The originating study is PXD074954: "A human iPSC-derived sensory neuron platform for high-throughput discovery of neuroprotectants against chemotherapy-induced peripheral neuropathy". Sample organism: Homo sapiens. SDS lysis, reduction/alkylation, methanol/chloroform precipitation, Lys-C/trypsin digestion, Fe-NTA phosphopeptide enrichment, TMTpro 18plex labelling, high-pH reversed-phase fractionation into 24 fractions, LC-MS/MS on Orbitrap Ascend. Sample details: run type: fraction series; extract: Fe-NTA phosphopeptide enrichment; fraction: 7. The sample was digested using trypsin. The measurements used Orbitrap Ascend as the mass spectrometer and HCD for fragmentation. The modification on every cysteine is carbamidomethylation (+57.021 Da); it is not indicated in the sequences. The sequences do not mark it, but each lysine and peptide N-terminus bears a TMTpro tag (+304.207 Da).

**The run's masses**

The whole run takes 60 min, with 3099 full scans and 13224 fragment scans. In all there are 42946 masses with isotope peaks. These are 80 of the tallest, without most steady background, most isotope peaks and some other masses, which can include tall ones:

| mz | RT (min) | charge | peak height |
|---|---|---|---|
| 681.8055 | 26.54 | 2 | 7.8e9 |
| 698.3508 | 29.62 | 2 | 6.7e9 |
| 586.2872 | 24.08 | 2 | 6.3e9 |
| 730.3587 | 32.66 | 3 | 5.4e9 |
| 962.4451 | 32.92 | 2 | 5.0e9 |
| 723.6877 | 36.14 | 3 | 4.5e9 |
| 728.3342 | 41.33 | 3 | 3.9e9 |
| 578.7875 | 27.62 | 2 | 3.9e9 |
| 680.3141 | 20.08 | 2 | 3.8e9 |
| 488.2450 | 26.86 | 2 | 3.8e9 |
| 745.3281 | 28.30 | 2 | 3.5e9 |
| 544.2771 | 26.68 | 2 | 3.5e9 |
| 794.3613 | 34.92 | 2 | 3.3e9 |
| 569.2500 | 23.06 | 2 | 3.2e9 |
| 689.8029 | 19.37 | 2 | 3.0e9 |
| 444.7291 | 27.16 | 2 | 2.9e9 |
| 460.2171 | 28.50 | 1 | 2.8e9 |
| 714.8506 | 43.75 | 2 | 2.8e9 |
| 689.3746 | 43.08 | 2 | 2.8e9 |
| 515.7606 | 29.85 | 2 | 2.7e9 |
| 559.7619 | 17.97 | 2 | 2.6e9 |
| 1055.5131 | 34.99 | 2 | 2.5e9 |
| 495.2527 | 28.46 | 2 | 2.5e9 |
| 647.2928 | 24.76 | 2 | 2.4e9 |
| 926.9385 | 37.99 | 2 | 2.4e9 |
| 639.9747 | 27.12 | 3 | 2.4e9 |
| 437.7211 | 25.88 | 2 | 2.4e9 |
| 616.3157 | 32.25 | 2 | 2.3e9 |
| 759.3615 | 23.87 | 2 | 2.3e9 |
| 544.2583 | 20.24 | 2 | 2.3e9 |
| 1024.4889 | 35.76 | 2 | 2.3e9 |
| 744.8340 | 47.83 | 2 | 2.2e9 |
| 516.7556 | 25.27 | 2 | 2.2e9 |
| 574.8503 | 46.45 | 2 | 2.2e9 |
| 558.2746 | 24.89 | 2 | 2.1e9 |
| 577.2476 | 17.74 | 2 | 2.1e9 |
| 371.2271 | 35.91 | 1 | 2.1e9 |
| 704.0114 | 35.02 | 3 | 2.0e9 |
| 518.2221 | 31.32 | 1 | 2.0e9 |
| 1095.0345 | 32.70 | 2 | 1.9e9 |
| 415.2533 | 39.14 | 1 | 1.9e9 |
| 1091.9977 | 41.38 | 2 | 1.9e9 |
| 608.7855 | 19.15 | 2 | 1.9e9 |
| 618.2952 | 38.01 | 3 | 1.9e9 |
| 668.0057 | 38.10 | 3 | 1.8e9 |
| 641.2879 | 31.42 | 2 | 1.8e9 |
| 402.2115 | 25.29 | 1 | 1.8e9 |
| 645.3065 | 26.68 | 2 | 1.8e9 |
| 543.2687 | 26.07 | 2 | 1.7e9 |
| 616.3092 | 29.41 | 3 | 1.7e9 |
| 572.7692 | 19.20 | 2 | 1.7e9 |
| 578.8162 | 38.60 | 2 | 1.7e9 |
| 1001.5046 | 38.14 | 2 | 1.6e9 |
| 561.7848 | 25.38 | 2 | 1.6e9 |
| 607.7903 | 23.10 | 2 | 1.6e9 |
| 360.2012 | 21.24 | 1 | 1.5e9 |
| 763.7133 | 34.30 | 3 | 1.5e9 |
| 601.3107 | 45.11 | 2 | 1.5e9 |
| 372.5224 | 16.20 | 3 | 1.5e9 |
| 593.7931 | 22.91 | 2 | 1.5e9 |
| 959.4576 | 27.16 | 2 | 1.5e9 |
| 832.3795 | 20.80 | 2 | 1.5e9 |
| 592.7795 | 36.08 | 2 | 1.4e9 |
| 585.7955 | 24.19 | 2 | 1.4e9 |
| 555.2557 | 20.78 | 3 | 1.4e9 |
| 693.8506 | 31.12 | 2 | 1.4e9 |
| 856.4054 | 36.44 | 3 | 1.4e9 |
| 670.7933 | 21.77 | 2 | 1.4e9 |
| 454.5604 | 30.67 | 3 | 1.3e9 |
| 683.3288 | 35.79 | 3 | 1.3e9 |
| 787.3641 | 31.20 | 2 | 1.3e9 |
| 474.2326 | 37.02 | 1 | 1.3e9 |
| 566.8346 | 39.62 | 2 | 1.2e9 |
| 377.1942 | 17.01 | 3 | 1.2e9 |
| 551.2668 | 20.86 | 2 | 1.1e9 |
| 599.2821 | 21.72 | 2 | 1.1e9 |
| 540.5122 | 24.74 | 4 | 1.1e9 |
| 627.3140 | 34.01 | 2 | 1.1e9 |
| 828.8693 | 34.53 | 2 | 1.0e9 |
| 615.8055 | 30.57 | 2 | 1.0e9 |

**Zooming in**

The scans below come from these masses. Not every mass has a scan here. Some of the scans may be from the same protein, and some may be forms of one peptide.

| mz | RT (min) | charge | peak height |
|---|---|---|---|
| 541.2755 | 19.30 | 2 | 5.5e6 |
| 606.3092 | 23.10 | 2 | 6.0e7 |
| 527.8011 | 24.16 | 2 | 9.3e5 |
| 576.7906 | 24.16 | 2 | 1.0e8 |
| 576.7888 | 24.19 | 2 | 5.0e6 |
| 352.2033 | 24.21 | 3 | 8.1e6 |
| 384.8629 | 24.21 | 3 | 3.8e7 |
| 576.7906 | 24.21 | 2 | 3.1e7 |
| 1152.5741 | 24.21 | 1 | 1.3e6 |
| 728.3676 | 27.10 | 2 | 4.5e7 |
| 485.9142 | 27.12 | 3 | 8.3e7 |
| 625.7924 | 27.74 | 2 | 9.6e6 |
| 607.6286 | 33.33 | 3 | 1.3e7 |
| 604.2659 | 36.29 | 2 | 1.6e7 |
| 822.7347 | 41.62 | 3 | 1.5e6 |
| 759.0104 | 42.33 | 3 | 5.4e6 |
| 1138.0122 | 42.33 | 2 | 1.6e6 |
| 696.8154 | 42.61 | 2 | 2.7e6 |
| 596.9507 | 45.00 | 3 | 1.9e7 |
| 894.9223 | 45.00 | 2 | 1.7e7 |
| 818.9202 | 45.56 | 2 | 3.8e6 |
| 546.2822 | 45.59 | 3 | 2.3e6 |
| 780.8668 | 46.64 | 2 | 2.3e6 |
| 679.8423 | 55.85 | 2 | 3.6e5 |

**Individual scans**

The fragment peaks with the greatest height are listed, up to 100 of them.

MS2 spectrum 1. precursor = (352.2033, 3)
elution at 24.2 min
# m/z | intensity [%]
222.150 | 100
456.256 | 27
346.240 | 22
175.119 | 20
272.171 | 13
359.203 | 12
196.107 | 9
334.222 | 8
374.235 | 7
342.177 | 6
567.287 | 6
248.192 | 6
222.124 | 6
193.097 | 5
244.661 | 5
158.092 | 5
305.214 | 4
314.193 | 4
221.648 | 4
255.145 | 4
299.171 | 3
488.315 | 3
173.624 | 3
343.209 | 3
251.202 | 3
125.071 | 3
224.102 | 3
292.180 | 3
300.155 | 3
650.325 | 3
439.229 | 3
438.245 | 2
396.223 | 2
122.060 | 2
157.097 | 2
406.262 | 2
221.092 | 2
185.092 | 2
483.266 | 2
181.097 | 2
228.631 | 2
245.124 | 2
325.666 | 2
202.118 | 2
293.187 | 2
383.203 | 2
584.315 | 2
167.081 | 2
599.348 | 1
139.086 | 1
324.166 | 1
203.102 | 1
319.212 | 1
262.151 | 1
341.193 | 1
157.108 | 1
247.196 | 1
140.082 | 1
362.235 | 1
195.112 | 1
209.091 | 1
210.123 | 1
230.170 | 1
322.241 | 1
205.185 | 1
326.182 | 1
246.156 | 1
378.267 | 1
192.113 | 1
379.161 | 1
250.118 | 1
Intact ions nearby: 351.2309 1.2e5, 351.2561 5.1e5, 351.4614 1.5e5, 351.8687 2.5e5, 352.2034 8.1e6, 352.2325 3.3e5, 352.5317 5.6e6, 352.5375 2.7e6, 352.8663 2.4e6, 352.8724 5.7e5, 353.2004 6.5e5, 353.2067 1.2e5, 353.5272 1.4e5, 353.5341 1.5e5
Candidates, best first:
- S[-18.0106]PQPPSR - 85%
- another sequence or form - 15%
From: Zinc finger CCCH domain-containing protein 18 (ZC3H18, Q86VM9)
Annotated peaks: [(157.11, "y1-H2O"), (158.09, "y1-NH3"), (175.12, "y1"), (228.63, "y4++"), (245.12, "y2-NH3"), (262.15, "y2"), (305.21, "cleaved tag"), (341.19, "y3-H2O"), (342.18, "y3-NH3"), (346.24, "a1"), (359.20, "y3"), (374.24, "b1"), (438.25, "y4-H2O"), (439.23, "y4-NH3"), (456.26, "y4"), (567.29, "y5-NH3"), (584.32, "y5"), (599.35, "b3")]

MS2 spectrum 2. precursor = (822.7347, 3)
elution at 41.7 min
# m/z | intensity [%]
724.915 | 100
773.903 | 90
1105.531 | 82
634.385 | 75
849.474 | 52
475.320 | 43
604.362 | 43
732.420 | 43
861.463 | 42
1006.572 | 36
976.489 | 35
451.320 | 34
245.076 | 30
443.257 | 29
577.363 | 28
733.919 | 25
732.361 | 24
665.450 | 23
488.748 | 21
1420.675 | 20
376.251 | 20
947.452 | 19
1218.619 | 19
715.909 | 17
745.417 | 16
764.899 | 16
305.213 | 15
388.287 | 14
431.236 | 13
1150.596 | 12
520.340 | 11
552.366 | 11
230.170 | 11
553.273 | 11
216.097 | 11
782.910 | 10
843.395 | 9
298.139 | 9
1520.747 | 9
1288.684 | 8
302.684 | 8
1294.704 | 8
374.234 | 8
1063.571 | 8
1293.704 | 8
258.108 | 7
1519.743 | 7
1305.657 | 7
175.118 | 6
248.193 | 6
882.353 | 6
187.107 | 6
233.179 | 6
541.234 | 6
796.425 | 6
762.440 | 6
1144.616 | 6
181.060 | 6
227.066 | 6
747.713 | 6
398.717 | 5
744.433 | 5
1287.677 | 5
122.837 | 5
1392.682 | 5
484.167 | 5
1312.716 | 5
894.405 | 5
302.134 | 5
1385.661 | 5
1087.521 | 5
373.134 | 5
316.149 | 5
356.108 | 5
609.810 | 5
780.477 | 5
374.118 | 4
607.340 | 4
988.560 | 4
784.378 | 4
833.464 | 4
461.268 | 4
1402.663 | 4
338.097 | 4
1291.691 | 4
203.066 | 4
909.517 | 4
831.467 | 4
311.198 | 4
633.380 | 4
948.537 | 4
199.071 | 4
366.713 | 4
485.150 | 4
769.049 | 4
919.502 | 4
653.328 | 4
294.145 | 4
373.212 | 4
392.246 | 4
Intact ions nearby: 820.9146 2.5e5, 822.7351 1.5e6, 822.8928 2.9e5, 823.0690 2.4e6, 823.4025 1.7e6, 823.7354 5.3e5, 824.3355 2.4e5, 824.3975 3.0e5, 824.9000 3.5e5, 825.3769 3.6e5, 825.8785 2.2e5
Candidates, best first:
- AVEQEDELSDVSQGGS[+79.9663]K - 99%
From: C-Jun-amino-terminal kinase-interacting protein 4 (SPAG9, O60271)
Annotated peaks: [(187.11, "int(VS)"), (203.07, "int(SD)"), (216.10, "int(SQ)"), (227.07, "int(ED-H2O)"), (245.08, "int(ED)"), (258.11, "int(EQ)"), (298.14, "int(LSD-H2O)"), (302.13, "int(SDV)"), (305.21, "cleaved tag"), (316.15, "int(LSD)"), (356.11, "int(EDE-H2O)"), (373.13, "int(QED)"), (374.12, "int(EDE)"), (376.25, "b1"), (451.32, "y1"), (475.32, "b2"), (520.34, "y2-H3PO4"), (577.36, "y3-H3PO4"), (604.36, "b3"), (634.39, "y4-H3PO4"), (732.36, "y4"), (732.42, "b4"), (762.44, "y5-H3PO4"), (833.46, "a5"), (843.40, "y5-NH3"), (849.47, "y6-H3PO4"), (861.46, "b5"), (947.45, "y6"), (948.54, "y7-H3PO4"), (976.49, "b6"), (1063.57, "y8-H3PO4"), (1087.52, "b7-H2O"), (1105.53, "b7"), (1150.60, "y9-H3PO4"), (1218.62, "b8"), (1305.66, "b9"), (1392.68, "a10"), (1402.66, "b10-H2O"), (1420.68, "b10"), (1519.74, "b11"), (1520.75, "b11 isotope")]

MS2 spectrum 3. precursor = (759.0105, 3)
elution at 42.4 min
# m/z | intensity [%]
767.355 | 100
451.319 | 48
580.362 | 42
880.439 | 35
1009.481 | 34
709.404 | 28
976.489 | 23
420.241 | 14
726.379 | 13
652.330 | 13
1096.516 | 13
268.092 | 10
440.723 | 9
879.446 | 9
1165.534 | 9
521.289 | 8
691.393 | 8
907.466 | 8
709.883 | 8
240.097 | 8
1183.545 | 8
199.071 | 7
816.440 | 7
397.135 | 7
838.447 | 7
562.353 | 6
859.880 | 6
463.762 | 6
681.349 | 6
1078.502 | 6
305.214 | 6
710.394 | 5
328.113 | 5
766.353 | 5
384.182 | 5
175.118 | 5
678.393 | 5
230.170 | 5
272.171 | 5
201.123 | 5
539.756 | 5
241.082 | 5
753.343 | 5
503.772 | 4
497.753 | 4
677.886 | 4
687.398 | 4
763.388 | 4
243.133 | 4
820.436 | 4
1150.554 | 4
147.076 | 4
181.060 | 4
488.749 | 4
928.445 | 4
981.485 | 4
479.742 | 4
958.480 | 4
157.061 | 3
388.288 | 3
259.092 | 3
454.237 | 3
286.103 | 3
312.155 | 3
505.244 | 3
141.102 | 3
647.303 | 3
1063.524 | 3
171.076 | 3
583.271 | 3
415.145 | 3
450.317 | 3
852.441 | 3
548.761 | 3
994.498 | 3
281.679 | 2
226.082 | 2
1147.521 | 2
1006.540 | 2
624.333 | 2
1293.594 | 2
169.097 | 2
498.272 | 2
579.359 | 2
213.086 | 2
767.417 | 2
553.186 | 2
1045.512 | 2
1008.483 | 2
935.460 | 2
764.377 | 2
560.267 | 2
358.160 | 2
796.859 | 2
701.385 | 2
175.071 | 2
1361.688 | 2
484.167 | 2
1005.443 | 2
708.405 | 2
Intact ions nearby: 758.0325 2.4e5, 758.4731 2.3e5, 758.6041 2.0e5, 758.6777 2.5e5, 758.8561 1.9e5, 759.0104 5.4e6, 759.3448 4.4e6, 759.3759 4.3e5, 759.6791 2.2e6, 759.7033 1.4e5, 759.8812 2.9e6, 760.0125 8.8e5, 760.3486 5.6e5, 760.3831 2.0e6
Candidates, best first:
- DTMDLESSSS[+79.9663]EEEK - 98%
From: Transport and Golgi organization protein 1 homolog (MIA3, Q5JRA6)
Annotated peaks: [(147.08, "int(SS-CO)"), (157.06, "int(SS-H2O)"), (175.07, "int(SS)"), (241.08, "int(EE-H2O)"), (243.13, "int(LE)"), (259.09, "int(EE)"), (281.68, "y2-H2O++"), (305.21, "cleaved tag"), (358.16, "int(DLE)"), (420.24, "b1"), (451.32, "y1"), (454.24, "y5-H3PO4++"), (497.75, "y6-H3PO4++"), (521.29, "b2"), (562.35, "y2-H2O"), (580.36, "y2"), (624.33, "a3"), (652.33, "b3"), (691.39, "y3-H2O"), (709.40, "y3"), (767.36, "b4"), (820.44, "y4-H2O"), (838.45, "y4"), (852.44, "a5"), (880.44, "b5"), (907.47, "y5-H3PO4"), (981.49, "a6"), (994.50, "y6-H3PO4"), (1005.44, "y5"), (1009.48, "b6"), (1078.50, "b7-H2O"), (1096.52, "b7"), (1165.53, "b8-H2O"), (1183.55, "b8")]

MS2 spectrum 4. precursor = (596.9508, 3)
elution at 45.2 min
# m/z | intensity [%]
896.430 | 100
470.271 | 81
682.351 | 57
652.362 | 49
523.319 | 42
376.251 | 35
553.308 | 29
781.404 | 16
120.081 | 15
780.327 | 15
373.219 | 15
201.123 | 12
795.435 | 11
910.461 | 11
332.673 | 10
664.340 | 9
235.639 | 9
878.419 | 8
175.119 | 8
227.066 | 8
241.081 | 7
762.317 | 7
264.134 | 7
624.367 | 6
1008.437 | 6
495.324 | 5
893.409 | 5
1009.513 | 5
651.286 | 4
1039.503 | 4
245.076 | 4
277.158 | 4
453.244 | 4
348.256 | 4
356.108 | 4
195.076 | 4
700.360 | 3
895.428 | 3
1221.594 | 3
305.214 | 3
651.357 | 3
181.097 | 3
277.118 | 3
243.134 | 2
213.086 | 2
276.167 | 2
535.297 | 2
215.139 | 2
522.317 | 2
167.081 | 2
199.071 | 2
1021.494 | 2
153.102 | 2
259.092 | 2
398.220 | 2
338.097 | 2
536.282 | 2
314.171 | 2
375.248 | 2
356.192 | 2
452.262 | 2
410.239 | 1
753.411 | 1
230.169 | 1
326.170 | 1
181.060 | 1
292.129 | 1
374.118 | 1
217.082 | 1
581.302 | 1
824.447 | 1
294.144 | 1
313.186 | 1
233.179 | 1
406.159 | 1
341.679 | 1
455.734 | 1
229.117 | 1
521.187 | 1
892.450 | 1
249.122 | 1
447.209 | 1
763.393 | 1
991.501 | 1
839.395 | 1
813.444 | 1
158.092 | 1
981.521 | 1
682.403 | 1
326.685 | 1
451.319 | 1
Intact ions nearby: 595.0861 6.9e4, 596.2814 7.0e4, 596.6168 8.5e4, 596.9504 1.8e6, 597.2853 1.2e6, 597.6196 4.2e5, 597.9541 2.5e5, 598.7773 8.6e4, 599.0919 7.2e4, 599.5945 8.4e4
Candidates, best first:
- AFEEDIET[+79.9663]PPTR - 99%
From: Chromodomain-helicase-DNA-binding protein 7 (CHD7, Q9P2D1)
Annotated peaks: [(120.08, "Imm-F"), (158.09, "y1-NH3"), (175.12, "y1"), (201.12, "int(DI-CO)"), (215.14, "int(IE-CO)"), (217.08, "int(ED-CO)"), (227.07, "int(ED-H2O)"), (229.12, "int(DI)"), (235.64, "y4++"), (241.08, "int(EE-H2O)"), (243.13, "int(IE)"), (245.08, "int(ED)"), (249.12, "int(FE-CO)"), (259.09, "int(EE)"), (276.17, "y2"), (277.12, "int(FE)"), (277.16, "y5-H3PO4++"), (305.21, "cleaved tag"), (341.68, "y6-H3PO4++"), (348.26, "a1"), (356.11, "int(EED-H2O)"), (356.19, "y3-NH3"), (373.22, "y3"), (374.12, "int(EED)"), (376.25, "b1"), (398.22, "y7-H3PO4++"), (406.16, "int(FEE)"), (447.21, "y7++"), (452.26, "y4-H2O"), (453.24, "y4-NH3"), (455.73, "y8-H3PO4++"), (470.27, "y4"), (495.32, "a2"), (521.19, "int(FEED)"), (523.32, "b2"), (553.31, "y5-H3PO4"), (624.37, "a3"), (651.29, "y5"), (652.36, "b3"), (682.35, "y6-H3PO4"), (753.41, "a4"), (762.32, "y6-H2O"), (763.39, "b4-H2O"), (780.33, "y6"), (781.40, "b4"), (795.44, "y7-H3PO4"), (878.42, "b5-H2O"), (893.41, "y7"), (896.43, "b5"), (910.46, "y8-H3PO4"), (981.52, "a6"), (991.50, "b6-H2O"), (1008.44, "y8"), (1009.51, "b6"), (1039.50, "y9-H3PO4"), (1221.59, "b8-H3PO4")]

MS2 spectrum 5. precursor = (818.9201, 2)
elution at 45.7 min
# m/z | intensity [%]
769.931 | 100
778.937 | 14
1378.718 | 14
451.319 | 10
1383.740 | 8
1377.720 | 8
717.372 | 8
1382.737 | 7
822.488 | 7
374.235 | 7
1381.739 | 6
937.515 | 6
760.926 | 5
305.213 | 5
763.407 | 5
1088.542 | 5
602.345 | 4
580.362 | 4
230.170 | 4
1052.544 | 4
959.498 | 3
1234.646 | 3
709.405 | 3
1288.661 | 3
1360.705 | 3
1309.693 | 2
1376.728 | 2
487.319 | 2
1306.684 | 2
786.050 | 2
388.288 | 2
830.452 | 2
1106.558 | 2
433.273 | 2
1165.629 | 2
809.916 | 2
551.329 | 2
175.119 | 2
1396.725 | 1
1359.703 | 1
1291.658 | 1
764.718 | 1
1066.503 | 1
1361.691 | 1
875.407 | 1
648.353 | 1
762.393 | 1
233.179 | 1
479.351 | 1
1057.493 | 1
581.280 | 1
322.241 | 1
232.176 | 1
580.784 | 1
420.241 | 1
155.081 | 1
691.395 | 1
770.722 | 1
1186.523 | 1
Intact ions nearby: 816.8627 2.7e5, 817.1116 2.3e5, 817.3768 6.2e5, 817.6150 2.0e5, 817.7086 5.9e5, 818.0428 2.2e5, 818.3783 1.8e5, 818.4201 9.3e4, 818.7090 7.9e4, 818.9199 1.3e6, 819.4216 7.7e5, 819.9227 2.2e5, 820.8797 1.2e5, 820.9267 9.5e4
Candidates, best first:
- S[+79.9663]IDDLEEK - 99%
From: Isoform 2 of Tropomyosin alpha-1 chain (TPM1, P09493-2) (or a close relative)
Annotated peaks: [(305.21, "cleaved tag"), (451.32, "y1"), (487.32, "b2-H3PO4"), (580.36, "y2"), (602.35, "b3-H3PO4"), (691.40, "y3-H2O"), (709.41, "y3"), (717.37, "b4-H3PO4"), (769.93, "p-H3PO4++"), (809.92, "p-H2O++"), (822.49, "y4"), (830.45, "b5-H3PO4"), (937.52, "y5"), (959.50, "b6-H3PO4"), (1052.54, "y6"), (1088.54, "b7-H3PO4"), (1165.63, "y7"), (1186.52, "b7")]

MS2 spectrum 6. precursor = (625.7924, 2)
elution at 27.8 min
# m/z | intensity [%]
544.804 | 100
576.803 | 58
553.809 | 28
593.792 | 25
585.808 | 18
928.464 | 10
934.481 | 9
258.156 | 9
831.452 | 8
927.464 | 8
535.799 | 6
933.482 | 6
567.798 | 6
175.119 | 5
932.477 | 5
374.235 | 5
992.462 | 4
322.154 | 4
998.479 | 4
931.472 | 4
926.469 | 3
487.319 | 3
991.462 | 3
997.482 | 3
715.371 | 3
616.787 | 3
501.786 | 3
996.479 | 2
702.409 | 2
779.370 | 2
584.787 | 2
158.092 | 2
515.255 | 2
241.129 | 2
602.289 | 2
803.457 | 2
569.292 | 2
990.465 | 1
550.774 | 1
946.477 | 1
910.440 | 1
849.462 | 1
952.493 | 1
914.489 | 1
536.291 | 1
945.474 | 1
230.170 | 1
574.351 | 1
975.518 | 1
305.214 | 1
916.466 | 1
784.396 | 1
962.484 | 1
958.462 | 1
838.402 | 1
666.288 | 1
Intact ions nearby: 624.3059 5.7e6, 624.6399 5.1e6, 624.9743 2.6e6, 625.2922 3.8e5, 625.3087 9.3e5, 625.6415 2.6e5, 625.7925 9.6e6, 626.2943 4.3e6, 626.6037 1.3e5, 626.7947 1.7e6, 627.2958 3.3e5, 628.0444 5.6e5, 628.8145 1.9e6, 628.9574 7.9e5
Candidates, best first:
- S[+79.9663]LSQEM[+15.9949]R - 99%
From: FERM domain-containing protein 3 (FRMD3, A2A2Y4)
Annotated peaks: [(158.09, "y1-NH3"), (175.12, "y1"), (258.16, "y2-CH4SO"), (305.21, "cleaved tag"), (322.15, "y2"), (487.32, "b2-H3PO4"), (515.26, "y4-CH4SO"), (574.35, "b3-H3PO4"), (576.80, "p-H3PO4++"), (593.79, "p-CH4SO++"), (602.29, "y5-CH4SO"), (616.79, "p-H2O++"), (666.29, "y5"), (702.41, "b4-H3PO4"), (715.37, "y6-CH4SO"), (779.37, "y6"), (831.45, "b5-H3PO4")]

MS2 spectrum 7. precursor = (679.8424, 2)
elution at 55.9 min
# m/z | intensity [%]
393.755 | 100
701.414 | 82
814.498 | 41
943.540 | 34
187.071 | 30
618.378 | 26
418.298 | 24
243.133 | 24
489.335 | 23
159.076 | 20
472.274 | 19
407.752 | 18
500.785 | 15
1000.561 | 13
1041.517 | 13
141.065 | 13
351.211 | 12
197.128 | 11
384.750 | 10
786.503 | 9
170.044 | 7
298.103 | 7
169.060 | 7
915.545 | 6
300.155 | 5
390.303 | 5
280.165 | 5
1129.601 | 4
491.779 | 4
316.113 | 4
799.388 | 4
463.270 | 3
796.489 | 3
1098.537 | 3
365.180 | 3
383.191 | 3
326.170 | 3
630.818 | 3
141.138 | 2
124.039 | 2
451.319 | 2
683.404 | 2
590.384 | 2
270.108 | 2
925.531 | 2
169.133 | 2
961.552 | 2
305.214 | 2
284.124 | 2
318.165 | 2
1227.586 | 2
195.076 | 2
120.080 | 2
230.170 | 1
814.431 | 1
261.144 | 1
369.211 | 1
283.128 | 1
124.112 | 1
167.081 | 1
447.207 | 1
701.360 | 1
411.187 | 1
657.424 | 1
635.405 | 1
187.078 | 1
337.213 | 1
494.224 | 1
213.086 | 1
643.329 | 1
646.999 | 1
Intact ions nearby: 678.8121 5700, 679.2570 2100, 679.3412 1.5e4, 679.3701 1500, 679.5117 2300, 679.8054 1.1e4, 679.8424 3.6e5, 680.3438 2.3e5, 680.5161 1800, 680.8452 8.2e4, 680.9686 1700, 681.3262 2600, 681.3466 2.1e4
Candidates, best first:
- LAET[+79.9663]LEGEL - 99%
From: Calcium channel flower homolog (CACFD1, Q9UGQ2)
Annotated peaks: [(159.08, "int(EG-CO)"), (169.06, "int(EG-H2O)"), (187.07, "int(EG)"), (243.13, "y2-H2O"), (261.14, "y2"), (298.10, "int(EGE-H2O)"), (300.16, "y3-H2O"), (305.21, "cleaved tag"), (316.11, "int(EGE)"), (318.17, "y3"), (390.30, "a1"), (418.30, "b1"), (447.21, "y4"), (489.34, "b2"), (590.38, "a3"), (618.38, "b3"), (643.33, "y6-H3PO4"), (701.41, "b4-H3PO4"), (799.39, "b4"), (814.50, "b5-H3PO4"), (943.54, "b6-H3PO4"), (1000.56, "b7-H3PO4"), (1041.52, "b6"), (1098.54, "b7"), (1129.60, "b8-H3PO4"), (1227.59, "b8")]

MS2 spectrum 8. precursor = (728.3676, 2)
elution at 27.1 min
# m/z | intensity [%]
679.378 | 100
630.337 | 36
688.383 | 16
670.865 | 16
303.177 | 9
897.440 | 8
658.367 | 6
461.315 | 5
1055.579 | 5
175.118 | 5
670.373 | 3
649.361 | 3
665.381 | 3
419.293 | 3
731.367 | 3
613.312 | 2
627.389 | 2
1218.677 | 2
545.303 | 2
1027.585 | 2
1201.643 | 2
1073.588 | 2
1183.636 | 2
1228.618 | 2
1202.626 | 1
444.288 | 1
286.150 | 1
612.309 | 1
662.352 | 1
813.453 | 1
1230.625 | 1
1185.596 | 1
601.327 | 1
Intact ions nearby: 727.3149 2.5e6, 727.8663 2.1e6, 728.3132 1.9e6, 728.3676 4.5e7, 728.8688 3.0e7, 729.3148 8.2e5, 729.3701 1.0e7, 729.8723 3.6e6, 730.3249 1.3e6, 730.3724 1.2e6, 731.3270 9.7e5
Candidates, best first:
- RPS[+79.9663]GELEQR - 99%
From: Outer dynein arm-docking complex subunit 4 (ODAD4, Q96NG3)
Annotated peaks: [(175.12, "y1"), (286.15, "y2-NH3"), (303.18, "y2"), (461.32, "b1"), (545.30, "y4"), (627.39, "b3-H3PO4"), (679.38, "p-H3PO4++"), (731.37, "y6"), (813.45, "b5-H3PO4"), (897.44, "y8-H3PO4"), (1055.58, "b7-H3PO4"), (1183.64, "b8-H3PO4")]

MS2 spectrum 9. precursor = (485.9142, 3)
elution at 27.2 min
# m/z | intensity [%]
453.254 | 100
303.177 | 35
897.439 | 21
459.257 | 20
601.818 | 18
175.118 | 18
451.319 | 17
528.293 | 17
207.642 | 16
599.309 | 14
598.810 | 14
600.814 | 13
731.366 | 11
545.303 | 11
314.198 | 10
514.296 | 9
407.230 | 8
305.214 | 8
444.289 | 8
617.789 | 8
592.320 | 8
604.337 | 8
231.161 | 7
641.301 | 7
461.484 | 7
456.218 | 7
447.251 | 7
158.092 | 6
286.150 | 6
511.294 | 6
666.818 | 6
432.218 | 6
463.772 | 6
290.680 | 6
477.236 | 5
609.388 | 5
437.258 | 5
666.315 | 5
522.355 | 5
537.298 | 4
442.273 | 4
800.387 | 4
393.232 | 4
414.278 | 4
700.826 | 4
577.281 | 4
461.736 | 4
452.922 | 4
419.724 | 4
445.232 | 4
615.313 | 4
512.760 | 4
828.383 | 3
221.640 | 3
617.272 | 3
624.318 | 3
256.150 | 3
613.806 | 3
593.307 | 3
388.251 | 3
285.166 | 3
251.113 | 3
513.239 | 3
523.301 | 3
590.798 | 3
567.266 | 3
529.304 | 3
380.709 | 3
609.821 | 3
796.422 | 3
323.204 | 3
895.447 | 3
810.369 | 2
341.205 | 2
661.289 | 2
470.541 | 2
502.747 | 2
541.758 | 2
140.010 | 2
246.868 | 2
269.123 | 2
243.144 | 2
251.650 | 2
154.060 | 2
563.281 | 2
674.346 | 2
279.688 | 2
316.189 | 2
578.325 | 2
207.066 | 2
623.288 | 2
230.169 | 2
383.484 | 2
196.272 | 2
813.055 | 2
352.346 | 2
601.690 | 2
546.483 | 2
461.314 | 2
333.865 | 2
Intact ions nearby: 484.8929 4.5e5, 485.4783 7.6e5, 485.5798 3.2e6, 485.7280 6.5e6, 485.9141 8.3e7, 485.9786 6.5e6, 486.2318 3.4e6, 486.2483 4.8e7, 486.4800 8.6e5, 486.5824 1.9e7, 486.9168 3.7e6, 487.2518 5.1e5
Same neutral mass as scan 8, in a different charge state and at about the same time. The peaks in common include that scan's b1, y1, y2, y4 and y6.
Candidates, best first:
- RPS[+79.9663]GELEQR - 99%
From: Outer dynein arm-docking complex subunit 4 (ODAD4, Q96NG3)
Annotated peaks: [(158.09, "y1-NH3"), (175.12, "y1"), (231.16, "b1++"), (279.69, "b2++"), (285.17, "y2-H2O"), (286.15, "y2-NH3"), (303.18, "y2"), (305.21, "cleaved tag"), (314.20, "b3-H3PO4++"), (407.23, "b5-H3PO4++"), (432.22, "y3"), (453.25, "p-H3PO4+++"), (456.22, "b5++"), (461.31, "b1"), (463.77, "b6-H3PO4++"), (512.76, "b6++"), (528.29, "b7-H3PO4++"), (545.30, "y4"), (577.28, "b7++"), (592.32, "b8-H3PO4++"), (674.35, "y5"), (731.37, "y6"), (800.39, "y7-H3PO4"), (897.44, "y8-H3PO4")]

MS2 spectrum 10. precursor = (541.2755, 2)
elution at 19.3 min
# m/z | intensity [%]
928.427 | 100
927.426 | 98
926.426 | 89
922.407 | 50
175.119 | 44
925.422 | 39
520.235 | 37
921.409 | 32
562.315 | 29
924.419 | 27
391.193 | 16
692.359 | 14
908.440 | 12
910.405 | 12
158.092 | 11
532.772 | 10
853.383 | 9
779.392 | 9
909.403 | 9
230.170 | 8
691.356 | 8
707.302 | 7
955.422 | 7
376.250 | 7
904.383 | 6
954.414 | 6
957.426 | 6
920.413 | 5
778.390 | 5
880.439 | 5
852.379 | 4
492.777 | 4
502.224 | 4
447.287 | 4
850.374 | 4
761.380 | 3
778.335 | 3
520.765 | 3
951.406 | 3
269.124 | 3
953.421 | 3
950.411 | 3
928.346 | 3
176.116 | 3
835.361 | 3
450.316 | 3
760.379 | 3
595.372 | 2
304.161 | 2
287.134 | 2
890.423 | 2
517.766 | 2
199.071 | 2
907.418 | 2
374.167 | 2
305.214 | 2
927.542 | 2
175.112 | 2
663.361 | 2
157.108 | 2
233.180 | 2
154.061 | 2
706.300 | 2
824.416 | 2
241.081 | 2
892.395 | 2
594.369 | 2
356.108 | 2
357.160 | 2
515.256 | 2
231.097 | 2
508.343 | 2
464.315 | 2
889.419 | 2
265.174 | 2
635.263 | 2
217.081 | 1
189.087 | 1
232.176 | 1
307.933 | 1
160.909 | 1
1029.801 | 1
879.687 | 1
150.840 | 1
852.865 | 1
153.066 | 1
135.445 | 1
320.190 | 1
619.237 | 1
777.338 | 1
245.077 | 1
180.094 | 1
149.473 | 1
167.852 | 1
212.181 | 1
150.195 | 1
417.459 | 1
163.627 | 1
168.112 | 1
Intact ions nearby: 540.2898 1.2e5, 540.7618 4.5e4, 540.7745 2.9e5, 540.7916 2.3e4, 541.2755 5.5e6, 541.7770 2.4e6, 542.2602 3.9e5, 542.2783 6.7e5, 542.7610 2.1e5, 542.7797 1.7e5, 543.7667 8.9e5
Candidates, best first:
- AADESER - 99%
From: Isoform 2 of Tropomyosin alpha-1 chain (TPM1, P09493-2) (or a close relative)
Annotated peaks: [(157.11, "y1-H2O"), (158.09, "y1-NH3"), (175.12, "y1"), (287.13, "y2-NH3"), (304.16, "y2"), (305.21, "cleaved tag"), (374.17, "y3-NH3"), (376.25, "b1"), (391.19, "y3"), (447.29, "b2"), (502.22, "y4-H2O"), (520.24, "y4"), (562.32, "b3"), (635.26, "y5"), (663.36, "a4"), (691.36, "b4"), (706.30, "y6"), (760.38, "b5-H2O"), (778.39, "b5"), (889.42, "b6-H2O")]

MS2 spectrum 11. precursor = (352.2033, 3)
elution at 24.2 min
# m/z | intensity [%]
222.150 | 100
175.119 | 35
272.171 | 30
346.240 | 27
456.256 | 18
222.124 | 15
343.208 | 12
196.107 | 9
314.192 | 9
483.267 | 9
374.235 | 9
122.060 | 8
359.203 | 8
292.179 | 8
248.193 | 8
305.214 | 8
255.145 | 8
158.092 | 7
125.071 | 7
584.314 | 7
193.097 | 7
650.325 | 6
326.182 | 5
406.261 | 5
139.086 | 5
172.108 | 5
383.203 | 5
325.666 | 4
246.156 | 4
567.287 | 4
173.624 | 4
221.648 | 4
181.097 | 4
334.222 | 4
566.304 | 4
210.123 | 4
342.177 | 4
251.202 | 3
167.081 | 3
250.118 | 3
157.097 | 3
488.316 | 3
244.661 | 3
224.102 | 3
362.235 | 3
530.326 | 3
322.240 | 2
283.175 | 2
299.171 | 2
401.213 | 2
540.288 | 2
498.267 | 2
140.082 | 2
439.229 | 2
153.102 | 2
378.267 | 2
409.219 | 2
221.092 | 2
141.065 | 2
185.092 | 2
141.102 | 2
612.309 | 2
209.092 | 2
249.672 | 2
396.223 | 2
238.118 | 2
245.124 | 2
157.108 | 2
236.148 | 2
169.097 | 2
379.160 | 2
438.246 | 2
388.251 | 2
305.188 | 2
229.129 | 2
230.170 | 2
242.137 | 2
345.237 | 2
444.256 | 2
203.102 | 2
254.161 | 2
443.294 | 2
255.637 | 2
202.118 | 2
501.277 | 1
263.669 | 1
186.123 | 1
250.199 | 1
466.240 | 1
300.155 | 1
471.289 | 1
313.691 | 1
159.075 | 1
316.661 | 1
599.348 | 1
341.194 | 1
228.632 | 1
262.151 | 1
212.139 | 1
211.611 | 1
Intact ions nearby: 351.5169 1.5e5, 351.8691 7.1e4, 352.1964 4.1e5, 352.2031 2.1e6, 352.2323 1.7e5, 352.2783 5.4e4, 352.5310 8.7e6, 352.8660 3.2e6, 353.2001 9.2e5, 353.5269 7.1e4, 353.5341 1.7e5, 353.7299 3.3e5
Same precursor as scan 1 and at about the same time. Recurring here: that scan's b1, b3, y1, y2, y3, y4, y4++ and y5.
Candidates, best first:
- S[-18.0106]PQPPSR - 85%
- another sequence or form - 15%
From: Zinc finger CCCH domain-containing protein 18 (ZC3H18, Q86VM9)
Annotated peaks: [(157.11, "y1-H2O"), (158.09, "y1-NH3"), (175.12, "y1"), (228.63, "y4++"), (245.12, "y2-NH3"), (262.15, "y2"), (305.21, "cleaved tag"), (341.19, "y3-H2O"), (342.18, "y3-NH3"), (346.24, "a1"), (359.20, "y3"), (374.24, "b1"), (438.25, "y4-H2O"), (439.23, "y4-NH3"), (443.29, "a2"), (456.26, "y4"), (471.29, "b2"), (566.30, "y5-H2O"), (567.29, "y5-NH3"), (584.31, "y5"), (599.35, "b3")]

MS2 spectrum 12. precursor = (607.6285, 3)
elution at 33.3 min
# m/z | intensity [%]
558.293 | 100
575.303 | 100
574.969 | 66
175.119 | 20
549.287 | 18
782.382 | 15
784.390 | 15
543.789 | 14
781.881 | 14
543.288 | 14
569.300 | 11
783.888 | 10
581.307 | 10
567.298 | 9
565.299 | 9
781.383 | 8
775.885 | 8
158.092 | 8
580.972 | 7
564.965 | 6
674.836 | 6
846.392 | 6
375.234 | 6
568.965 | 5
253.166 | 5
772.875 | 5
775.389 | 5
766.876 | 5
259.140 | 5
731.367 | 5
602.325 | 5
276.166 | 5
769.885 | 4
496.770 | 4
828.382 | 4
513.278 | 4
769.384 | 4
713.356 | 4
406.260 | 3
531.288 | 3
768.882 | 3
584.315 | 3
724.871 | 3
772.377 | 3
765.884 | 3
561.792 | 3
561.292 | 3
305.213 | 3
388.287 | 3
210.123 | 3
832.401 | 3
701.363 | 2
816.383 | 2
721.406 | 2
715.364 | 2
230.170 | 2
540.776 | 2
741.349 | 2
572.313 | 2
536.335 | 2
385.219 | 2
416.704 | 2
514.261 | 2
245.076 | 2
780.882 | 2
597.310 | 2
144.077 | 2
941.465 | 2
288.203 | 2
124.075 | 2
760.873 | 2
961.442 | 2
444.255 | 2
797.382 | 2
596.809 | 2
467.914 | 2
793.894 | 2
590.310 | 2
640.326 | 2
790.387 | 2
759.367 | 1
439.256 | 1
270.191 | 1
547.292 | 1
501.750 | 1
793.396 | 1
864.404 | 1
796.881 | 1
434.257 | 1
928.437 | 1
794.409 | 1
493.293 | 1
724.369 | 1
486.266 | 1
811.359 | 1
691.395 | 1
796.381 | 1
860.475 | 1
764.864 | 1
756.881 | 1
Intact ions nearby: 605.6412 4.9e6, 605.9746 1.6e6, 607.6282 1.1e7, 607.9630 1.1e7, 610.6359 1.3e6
Candidates, best first:
- TSDLRDEASS[+79.9663]VTR - 95%
From: Zinc finger CCCH domain-containing protein 18 (ZC3H18, Q86VM9)
Annotated peaks: [(158.09, "y1-NH3"), (175.12, "y1"), (259.14, "y2-NH3"), (276.17, "y2"), (305.21, "cleaved tag"), (375.23, "y3"), (385.22, "int(DLR)"), (406.26, "b1"), (439.26, "b5++"), (444.26, "y4-H3PO4"), (493.29, "b2"), (496.77, "b6++"), (501.75, "y9-H3PO4++"), (514.26, "int(LRDE)"), (531.29, "y5-H3PO4"), (558.29, "y10-H3PO4++"), (561.29, "b7++"), (561.79, "b7++ isotope"), (574.97, "p-H3PO4+++"), (575.30, "p-H3PO4+++ isotope"), (590.31, "b3-H2O"), (596.81, "b8++"), (597.31, "b8++ isotope"), (602.33, "y6-H3PO4"), (640.33, "b9++"), (674.84, "b10-H3PO4++"), (721.41, "b4"), (724.37, "b11-H3PO4++"), (731.37, "y7-H3PO4"), (846.39, "y8-H3PO4"), (860.48, "b5-NH3")]

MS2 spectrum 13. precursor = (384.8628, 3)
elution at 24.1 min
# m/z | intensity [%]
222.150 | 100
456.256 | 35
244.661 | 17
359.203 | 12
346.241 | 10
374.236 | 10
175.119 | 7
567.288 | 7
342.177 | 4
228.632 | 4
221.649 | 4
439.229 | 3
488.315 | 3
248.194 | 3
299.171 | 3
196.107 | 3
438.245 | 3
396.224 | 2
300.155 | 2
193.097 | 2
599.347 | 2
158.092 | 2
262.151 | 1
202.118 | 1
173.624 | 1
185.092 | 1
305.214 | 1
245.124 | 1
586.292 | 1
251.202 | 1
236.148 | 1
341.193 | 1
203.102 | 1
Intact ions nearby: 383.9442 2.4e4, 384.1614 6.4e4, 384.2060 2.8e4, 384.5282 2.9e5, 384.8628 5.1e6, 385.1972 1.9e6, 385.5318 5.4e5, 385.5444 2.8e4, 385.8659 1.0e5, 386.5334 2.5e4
Against scan 1, the neutral mass is about 97.98 Da heavier. Recurring here: that scan's y1, y2, y3, y4 and y4++.
Candidates, best first:
- S[+79.9663]PQPPSR - 99%
From: Zinc finger CCCH domain-containing protein 18 (ZC3H18, Q86VM9)
Annotated peaks: [(158.09, "y1-NH3"), (175.12, "y1"), (228.63, "y4++"), (245.12, "y2-NH3"), (262.15, "y2"), (305.21, "cleaved tag"), (341.19, "y3-H2O"), (342.18, "y3-NH3"), (359.20, "y3"), (438.25, "y4-H2O"), (439.23, "y4-NH3"), (456.26, "y4"), (567.29, "y5-NH3"), (599.35, "b3-H3PO4")]

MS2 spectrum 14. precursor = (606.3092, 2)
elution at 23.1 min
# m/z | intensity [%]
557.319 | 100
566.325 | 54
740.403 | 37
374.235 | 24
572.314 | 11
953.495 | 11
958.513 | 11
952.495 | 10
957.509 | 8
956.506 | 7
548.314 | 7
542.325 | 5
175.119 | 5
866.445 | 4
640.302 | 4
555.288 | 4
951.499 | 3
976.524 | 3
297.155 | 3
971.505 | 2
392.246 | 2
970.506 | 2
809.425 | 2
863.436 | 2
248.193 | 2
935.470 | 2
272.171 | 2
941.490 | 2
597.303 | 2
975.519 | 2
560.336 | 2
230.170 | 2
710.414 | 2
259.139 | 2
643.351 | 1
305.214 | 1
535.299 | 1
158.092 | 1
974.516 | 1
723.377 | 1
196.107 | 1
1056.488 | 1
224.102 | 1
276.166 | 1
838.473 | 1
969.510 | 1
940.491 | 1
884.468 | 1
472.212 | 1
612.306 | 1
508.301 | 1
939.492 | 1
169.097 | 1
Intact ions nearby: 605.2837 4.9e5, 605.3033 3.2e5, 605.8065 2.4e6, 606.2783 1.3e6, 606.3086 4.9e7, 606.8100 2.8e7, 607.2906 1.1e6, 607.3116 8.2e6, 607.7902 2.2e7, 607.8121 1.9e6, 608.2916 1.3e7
Candidates, best first:
- S[+79.9663]PAPAQTR - 99%
From: Zinc finger CCCH domain-containing protein 18 (ZC3H18, Q86VM9)
Annotated peaks: [(158.09, "y1-NH3"), (169.10, "int(PA)"), (175.12, "y1"), (259.14, "y2-NH3"), (276.17, "y2"), (297.16, "int(PAQ)"), (305.21, "cleaved tag"), (472.21, "b1"), (542.33, "b3-H3PO4"), (555.29, "y5-NH3"), (557.32, "p-H3PO4++"), (572.31, "y5"), (597.30, "p-H2O++"), (612.31, "a3"), (640.30, "b3"), (643.35, "y6"), (710.41, "b5-H3PO4"), (723.38, "y7-NH3"), (740.40, "y7"), (838.47, "b6-H3PO4")]

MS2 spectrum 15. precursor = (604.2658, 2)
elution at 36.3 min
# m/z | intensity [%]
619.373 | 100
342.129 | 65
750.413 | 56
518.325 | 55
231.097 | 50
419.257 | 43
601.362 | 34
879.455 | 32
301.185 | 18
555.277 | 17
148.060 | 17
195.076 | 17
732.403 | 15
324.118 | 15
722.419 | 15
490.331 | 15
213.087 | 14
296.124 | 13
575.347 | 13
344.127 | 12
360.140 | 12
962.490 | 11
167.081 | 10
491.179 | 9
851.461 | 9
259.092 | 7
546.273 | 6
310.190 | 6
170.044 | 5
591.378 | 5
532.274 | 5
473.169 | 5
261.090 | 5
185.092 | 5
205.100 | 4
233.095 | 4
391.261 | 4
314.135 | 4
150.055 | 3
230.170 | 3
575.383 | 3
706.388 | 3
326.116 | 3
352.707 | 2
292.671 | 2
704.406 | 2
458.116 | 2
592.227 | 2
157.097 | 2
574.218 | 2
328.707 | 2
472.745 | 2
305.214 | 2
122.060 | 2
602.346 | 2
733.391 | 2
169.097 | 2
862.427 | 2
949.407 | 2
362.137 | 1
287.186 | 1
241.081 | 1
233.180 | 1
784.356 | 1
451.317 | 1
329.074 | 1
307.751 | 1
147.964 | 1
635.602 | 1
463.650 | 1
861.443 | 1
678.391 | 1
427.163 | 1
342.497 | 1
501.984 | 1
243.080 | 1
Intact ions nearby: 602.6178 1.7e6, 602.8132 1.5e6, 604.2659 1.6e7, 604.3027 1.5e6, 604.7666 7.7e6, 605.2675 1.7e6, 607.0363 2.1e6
Candidates, best first:
- NVTMET[+79.9663]E - 99%
From: Signal recognition particle 9 kDa protein (SRP9, P49458)
Annotated peaks: [(148.06, "y1"), (205.10, "int(TM-CO)"), (231.10, "y2-H3PO4"), (233.10, "int(TM)"), (243.08, "int(ME-H2O)"), (261.09, "int(ME)"), (305.21, "cleaved tag"), (329.07, "y2"), (344.13, "int(TME-H2O)"), (360.14, "y3-H3PO4"), (362.14, "int(TME)"), (391.26, "a1"), (419.26, "b1"), (458.12, "y3"), (490.33, "a2"), (491.18, "y4-H3PO4"), (518.33, "b2"), (555.28, "p-H3PO4++"), (591.38, "a3"), (592.23, "y5-H3PO4"), (601.36, "b3-H2O"), (602.35, "b3-NH3"), (619.37, "b3"), (722.42, "a4"), (732.40, "b4-H2O"), (733.39, "b4-NH3"), (750.41, "b4"), (851.46, "a5"), (861.44, "b5-H2O"), (862.43, "b5-NH3"), (879.46, "b5"), (962.49, "b6-H3PO4")]

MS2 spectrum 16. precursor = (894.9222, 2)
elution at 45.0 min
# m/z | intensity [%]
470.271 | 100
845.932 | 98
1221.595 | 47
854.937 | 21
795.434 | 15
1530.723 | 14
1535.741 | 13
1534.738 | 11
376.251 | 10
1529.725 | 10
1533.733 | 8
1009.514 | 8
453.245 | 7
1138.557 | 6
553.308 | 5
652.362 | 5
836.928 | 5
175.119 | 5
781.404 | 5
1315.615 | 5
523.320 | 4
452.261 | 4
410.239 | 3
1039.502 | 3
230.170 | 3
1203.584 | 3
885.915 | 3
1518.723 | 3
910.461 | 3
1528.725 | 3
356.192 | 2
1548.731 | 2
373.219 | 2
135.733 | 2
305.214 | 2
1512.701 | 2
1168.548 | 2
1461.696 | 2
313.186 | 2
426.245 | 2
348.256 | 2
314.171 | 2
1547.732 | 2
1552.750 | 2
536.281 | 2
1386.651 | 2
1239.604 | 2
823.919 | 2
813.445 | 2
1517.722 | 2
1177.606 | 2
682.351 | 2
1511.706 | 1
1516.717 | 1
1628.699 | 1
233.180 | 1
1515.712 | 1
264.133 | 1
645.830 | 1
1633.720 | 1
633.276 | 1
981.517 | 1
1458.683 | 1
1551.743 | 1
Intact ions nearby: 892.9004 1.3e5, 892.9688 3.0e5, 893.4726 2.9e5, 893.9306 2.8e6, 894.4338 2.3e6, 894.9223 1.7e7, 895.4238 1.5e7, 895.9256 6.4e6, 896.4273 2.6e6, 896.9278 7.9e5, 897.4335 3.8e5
Same neutral mass as scan 4, at another charge and at about the same time. Recurring here: scan 4's b1, b2, b3, b4, b6, y1, y3 and y4.
Candidates, best first:
- AFEEDIET[+79.9663]PPTR - 99%
From: Chromodomain-helicase-DNA-binding protein 7 (CHD7, Q9P2D1)
Annotated peaks: [(175.12, "y1"), (305.21, "cleaved tag"), (348.26, "a1"), (356.19, "y3-NH3"), (373.22, "y3"), (376.25, "b1"), (452.26, "y4-H2O"), (453.25, "y4-NH3"), (470.27, "y4"), (523.32, "b2"), (553.31, "y5-H3PO4"), (633.28, "y5-H2O"), (652.36, "b3"), (682.35, "y6-H3PO4"), (781.40, "b4"), (795.43, "y7-H3PO4"), (845.93, "p-H3PO4++"), (885.92, "p-H2O++"), (910.46, "y8-H3PO4"), (981.52, "a6"), (1009.51, "b6"), (1039.50, "y9-H3PO4"), (1138.56, "b7"), (1168.55, "y10-H3PO4"), (1221.60, "b8-H3PO4"), (1315.62, "y11-H3PO4")]

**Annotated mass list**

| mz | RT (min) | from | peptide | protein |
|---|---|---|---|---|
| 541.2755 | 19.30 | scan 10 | AADESER | TPM1 (or a close relative) |
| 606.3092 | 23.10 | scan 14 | S[+79.9663]PAPAQTR | ZC3H18 |
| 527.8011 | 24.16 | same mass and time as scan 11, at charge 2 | S[-18.0106]PQPPSR | ZC3H18 |
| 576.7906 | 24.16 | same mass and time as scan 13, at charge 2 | S[+79.9663]PQPPSR | ZC3H18 |
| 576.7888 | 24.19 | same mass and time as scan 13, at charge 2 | S[+79.9663]PQPPSR | ZC3H18 |
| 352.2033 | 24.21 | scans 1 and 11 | S[-18.0106]PQPPSR | ZC3H18 |
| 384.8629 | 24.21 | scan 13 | S[+79.9663]PQPPSR | ZC3H18 |
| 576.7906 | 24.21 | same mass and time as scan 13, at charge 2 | S[+79.9663]PQPPSR | ZC3H18 |
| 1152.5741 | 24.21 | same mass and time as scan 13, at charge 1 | S[+79.9663]PQPPSR | ZC3H18 |
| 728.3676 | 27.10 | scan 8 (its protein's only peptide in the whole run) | RPS[+79.9663]GELEQR | ODAD4 (rests on one peptide) |
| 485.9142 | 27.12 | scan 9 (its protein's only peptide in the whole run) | RPS[+79.9663]GELEQR | ODAD4 (rests on one peptide) |
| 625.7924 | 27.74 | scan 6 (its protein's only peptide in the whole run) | S[+79.9663]LSQEM[+15.9949]R | FRMD3 (rests on one peptide) |
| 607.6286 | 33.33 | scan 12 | TSDLRDEASS[+79.9663]VTR | ZC3H18 |
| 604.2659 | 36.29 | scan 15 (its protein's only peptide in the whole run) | NVTMET[+79.9663]E | SRP9 (rests on one peptide) |
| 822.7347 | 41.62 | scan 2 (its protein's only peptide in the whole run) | AVEQEDELSDVSQGGS[+79.9663]K | SPAG9 (rests on one peptide) |
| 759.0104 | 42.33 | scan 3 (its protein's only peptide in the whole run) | DTMDLESSSS[+79.9663]EEEK | MIA3 (rests on one peptide) |
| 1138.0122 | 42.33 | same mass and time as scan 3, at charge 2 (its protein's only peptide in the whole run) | DTMDLESSSS[+79.9663]EEEK | MIA3 (rests on one peptide) |
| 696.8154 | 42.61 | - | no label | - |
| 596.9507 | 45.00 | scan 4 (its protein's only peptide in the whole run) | AFEEDIET[+79.9663]PPTR | CHD7 (rests on one peptide) |
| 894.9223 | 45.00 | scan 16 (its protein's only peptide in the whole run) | AFEEDIET[+79.9663]PPTR | CHD7 (rests on one peptide) |
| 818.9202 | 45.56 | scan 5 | S[+79.9663]IDDLEEK | TPM1 (or a close relative) |
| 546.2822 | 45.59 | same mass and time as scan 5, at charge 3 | S[+79.9663]IDDLEEK | TPM1 (or a close relative) |
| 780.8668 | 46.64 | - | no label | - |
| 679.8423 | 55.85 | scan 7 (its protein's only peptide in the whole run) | LAET[+79.9663]LEGEL | CACFD1 (rests on one peptide) |

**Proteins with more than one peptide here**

- Scans 1, 11, 12, 13 and 14: 3 peptides of Zinc finger CCCH domain-containing protein 18 (ZC3H18, Q86VM9). These scans cover residues 109-121, 487-493 and 746-753 of its 953 residues.
- Scans 5 and 10: 2 peptides of Isoform 2 of Tropomyosin alpha-1 chain (TPM1, P09493-2). These scans cover residues 63-69 and 196-203 of its 228 residues. Each could also come from a close relative.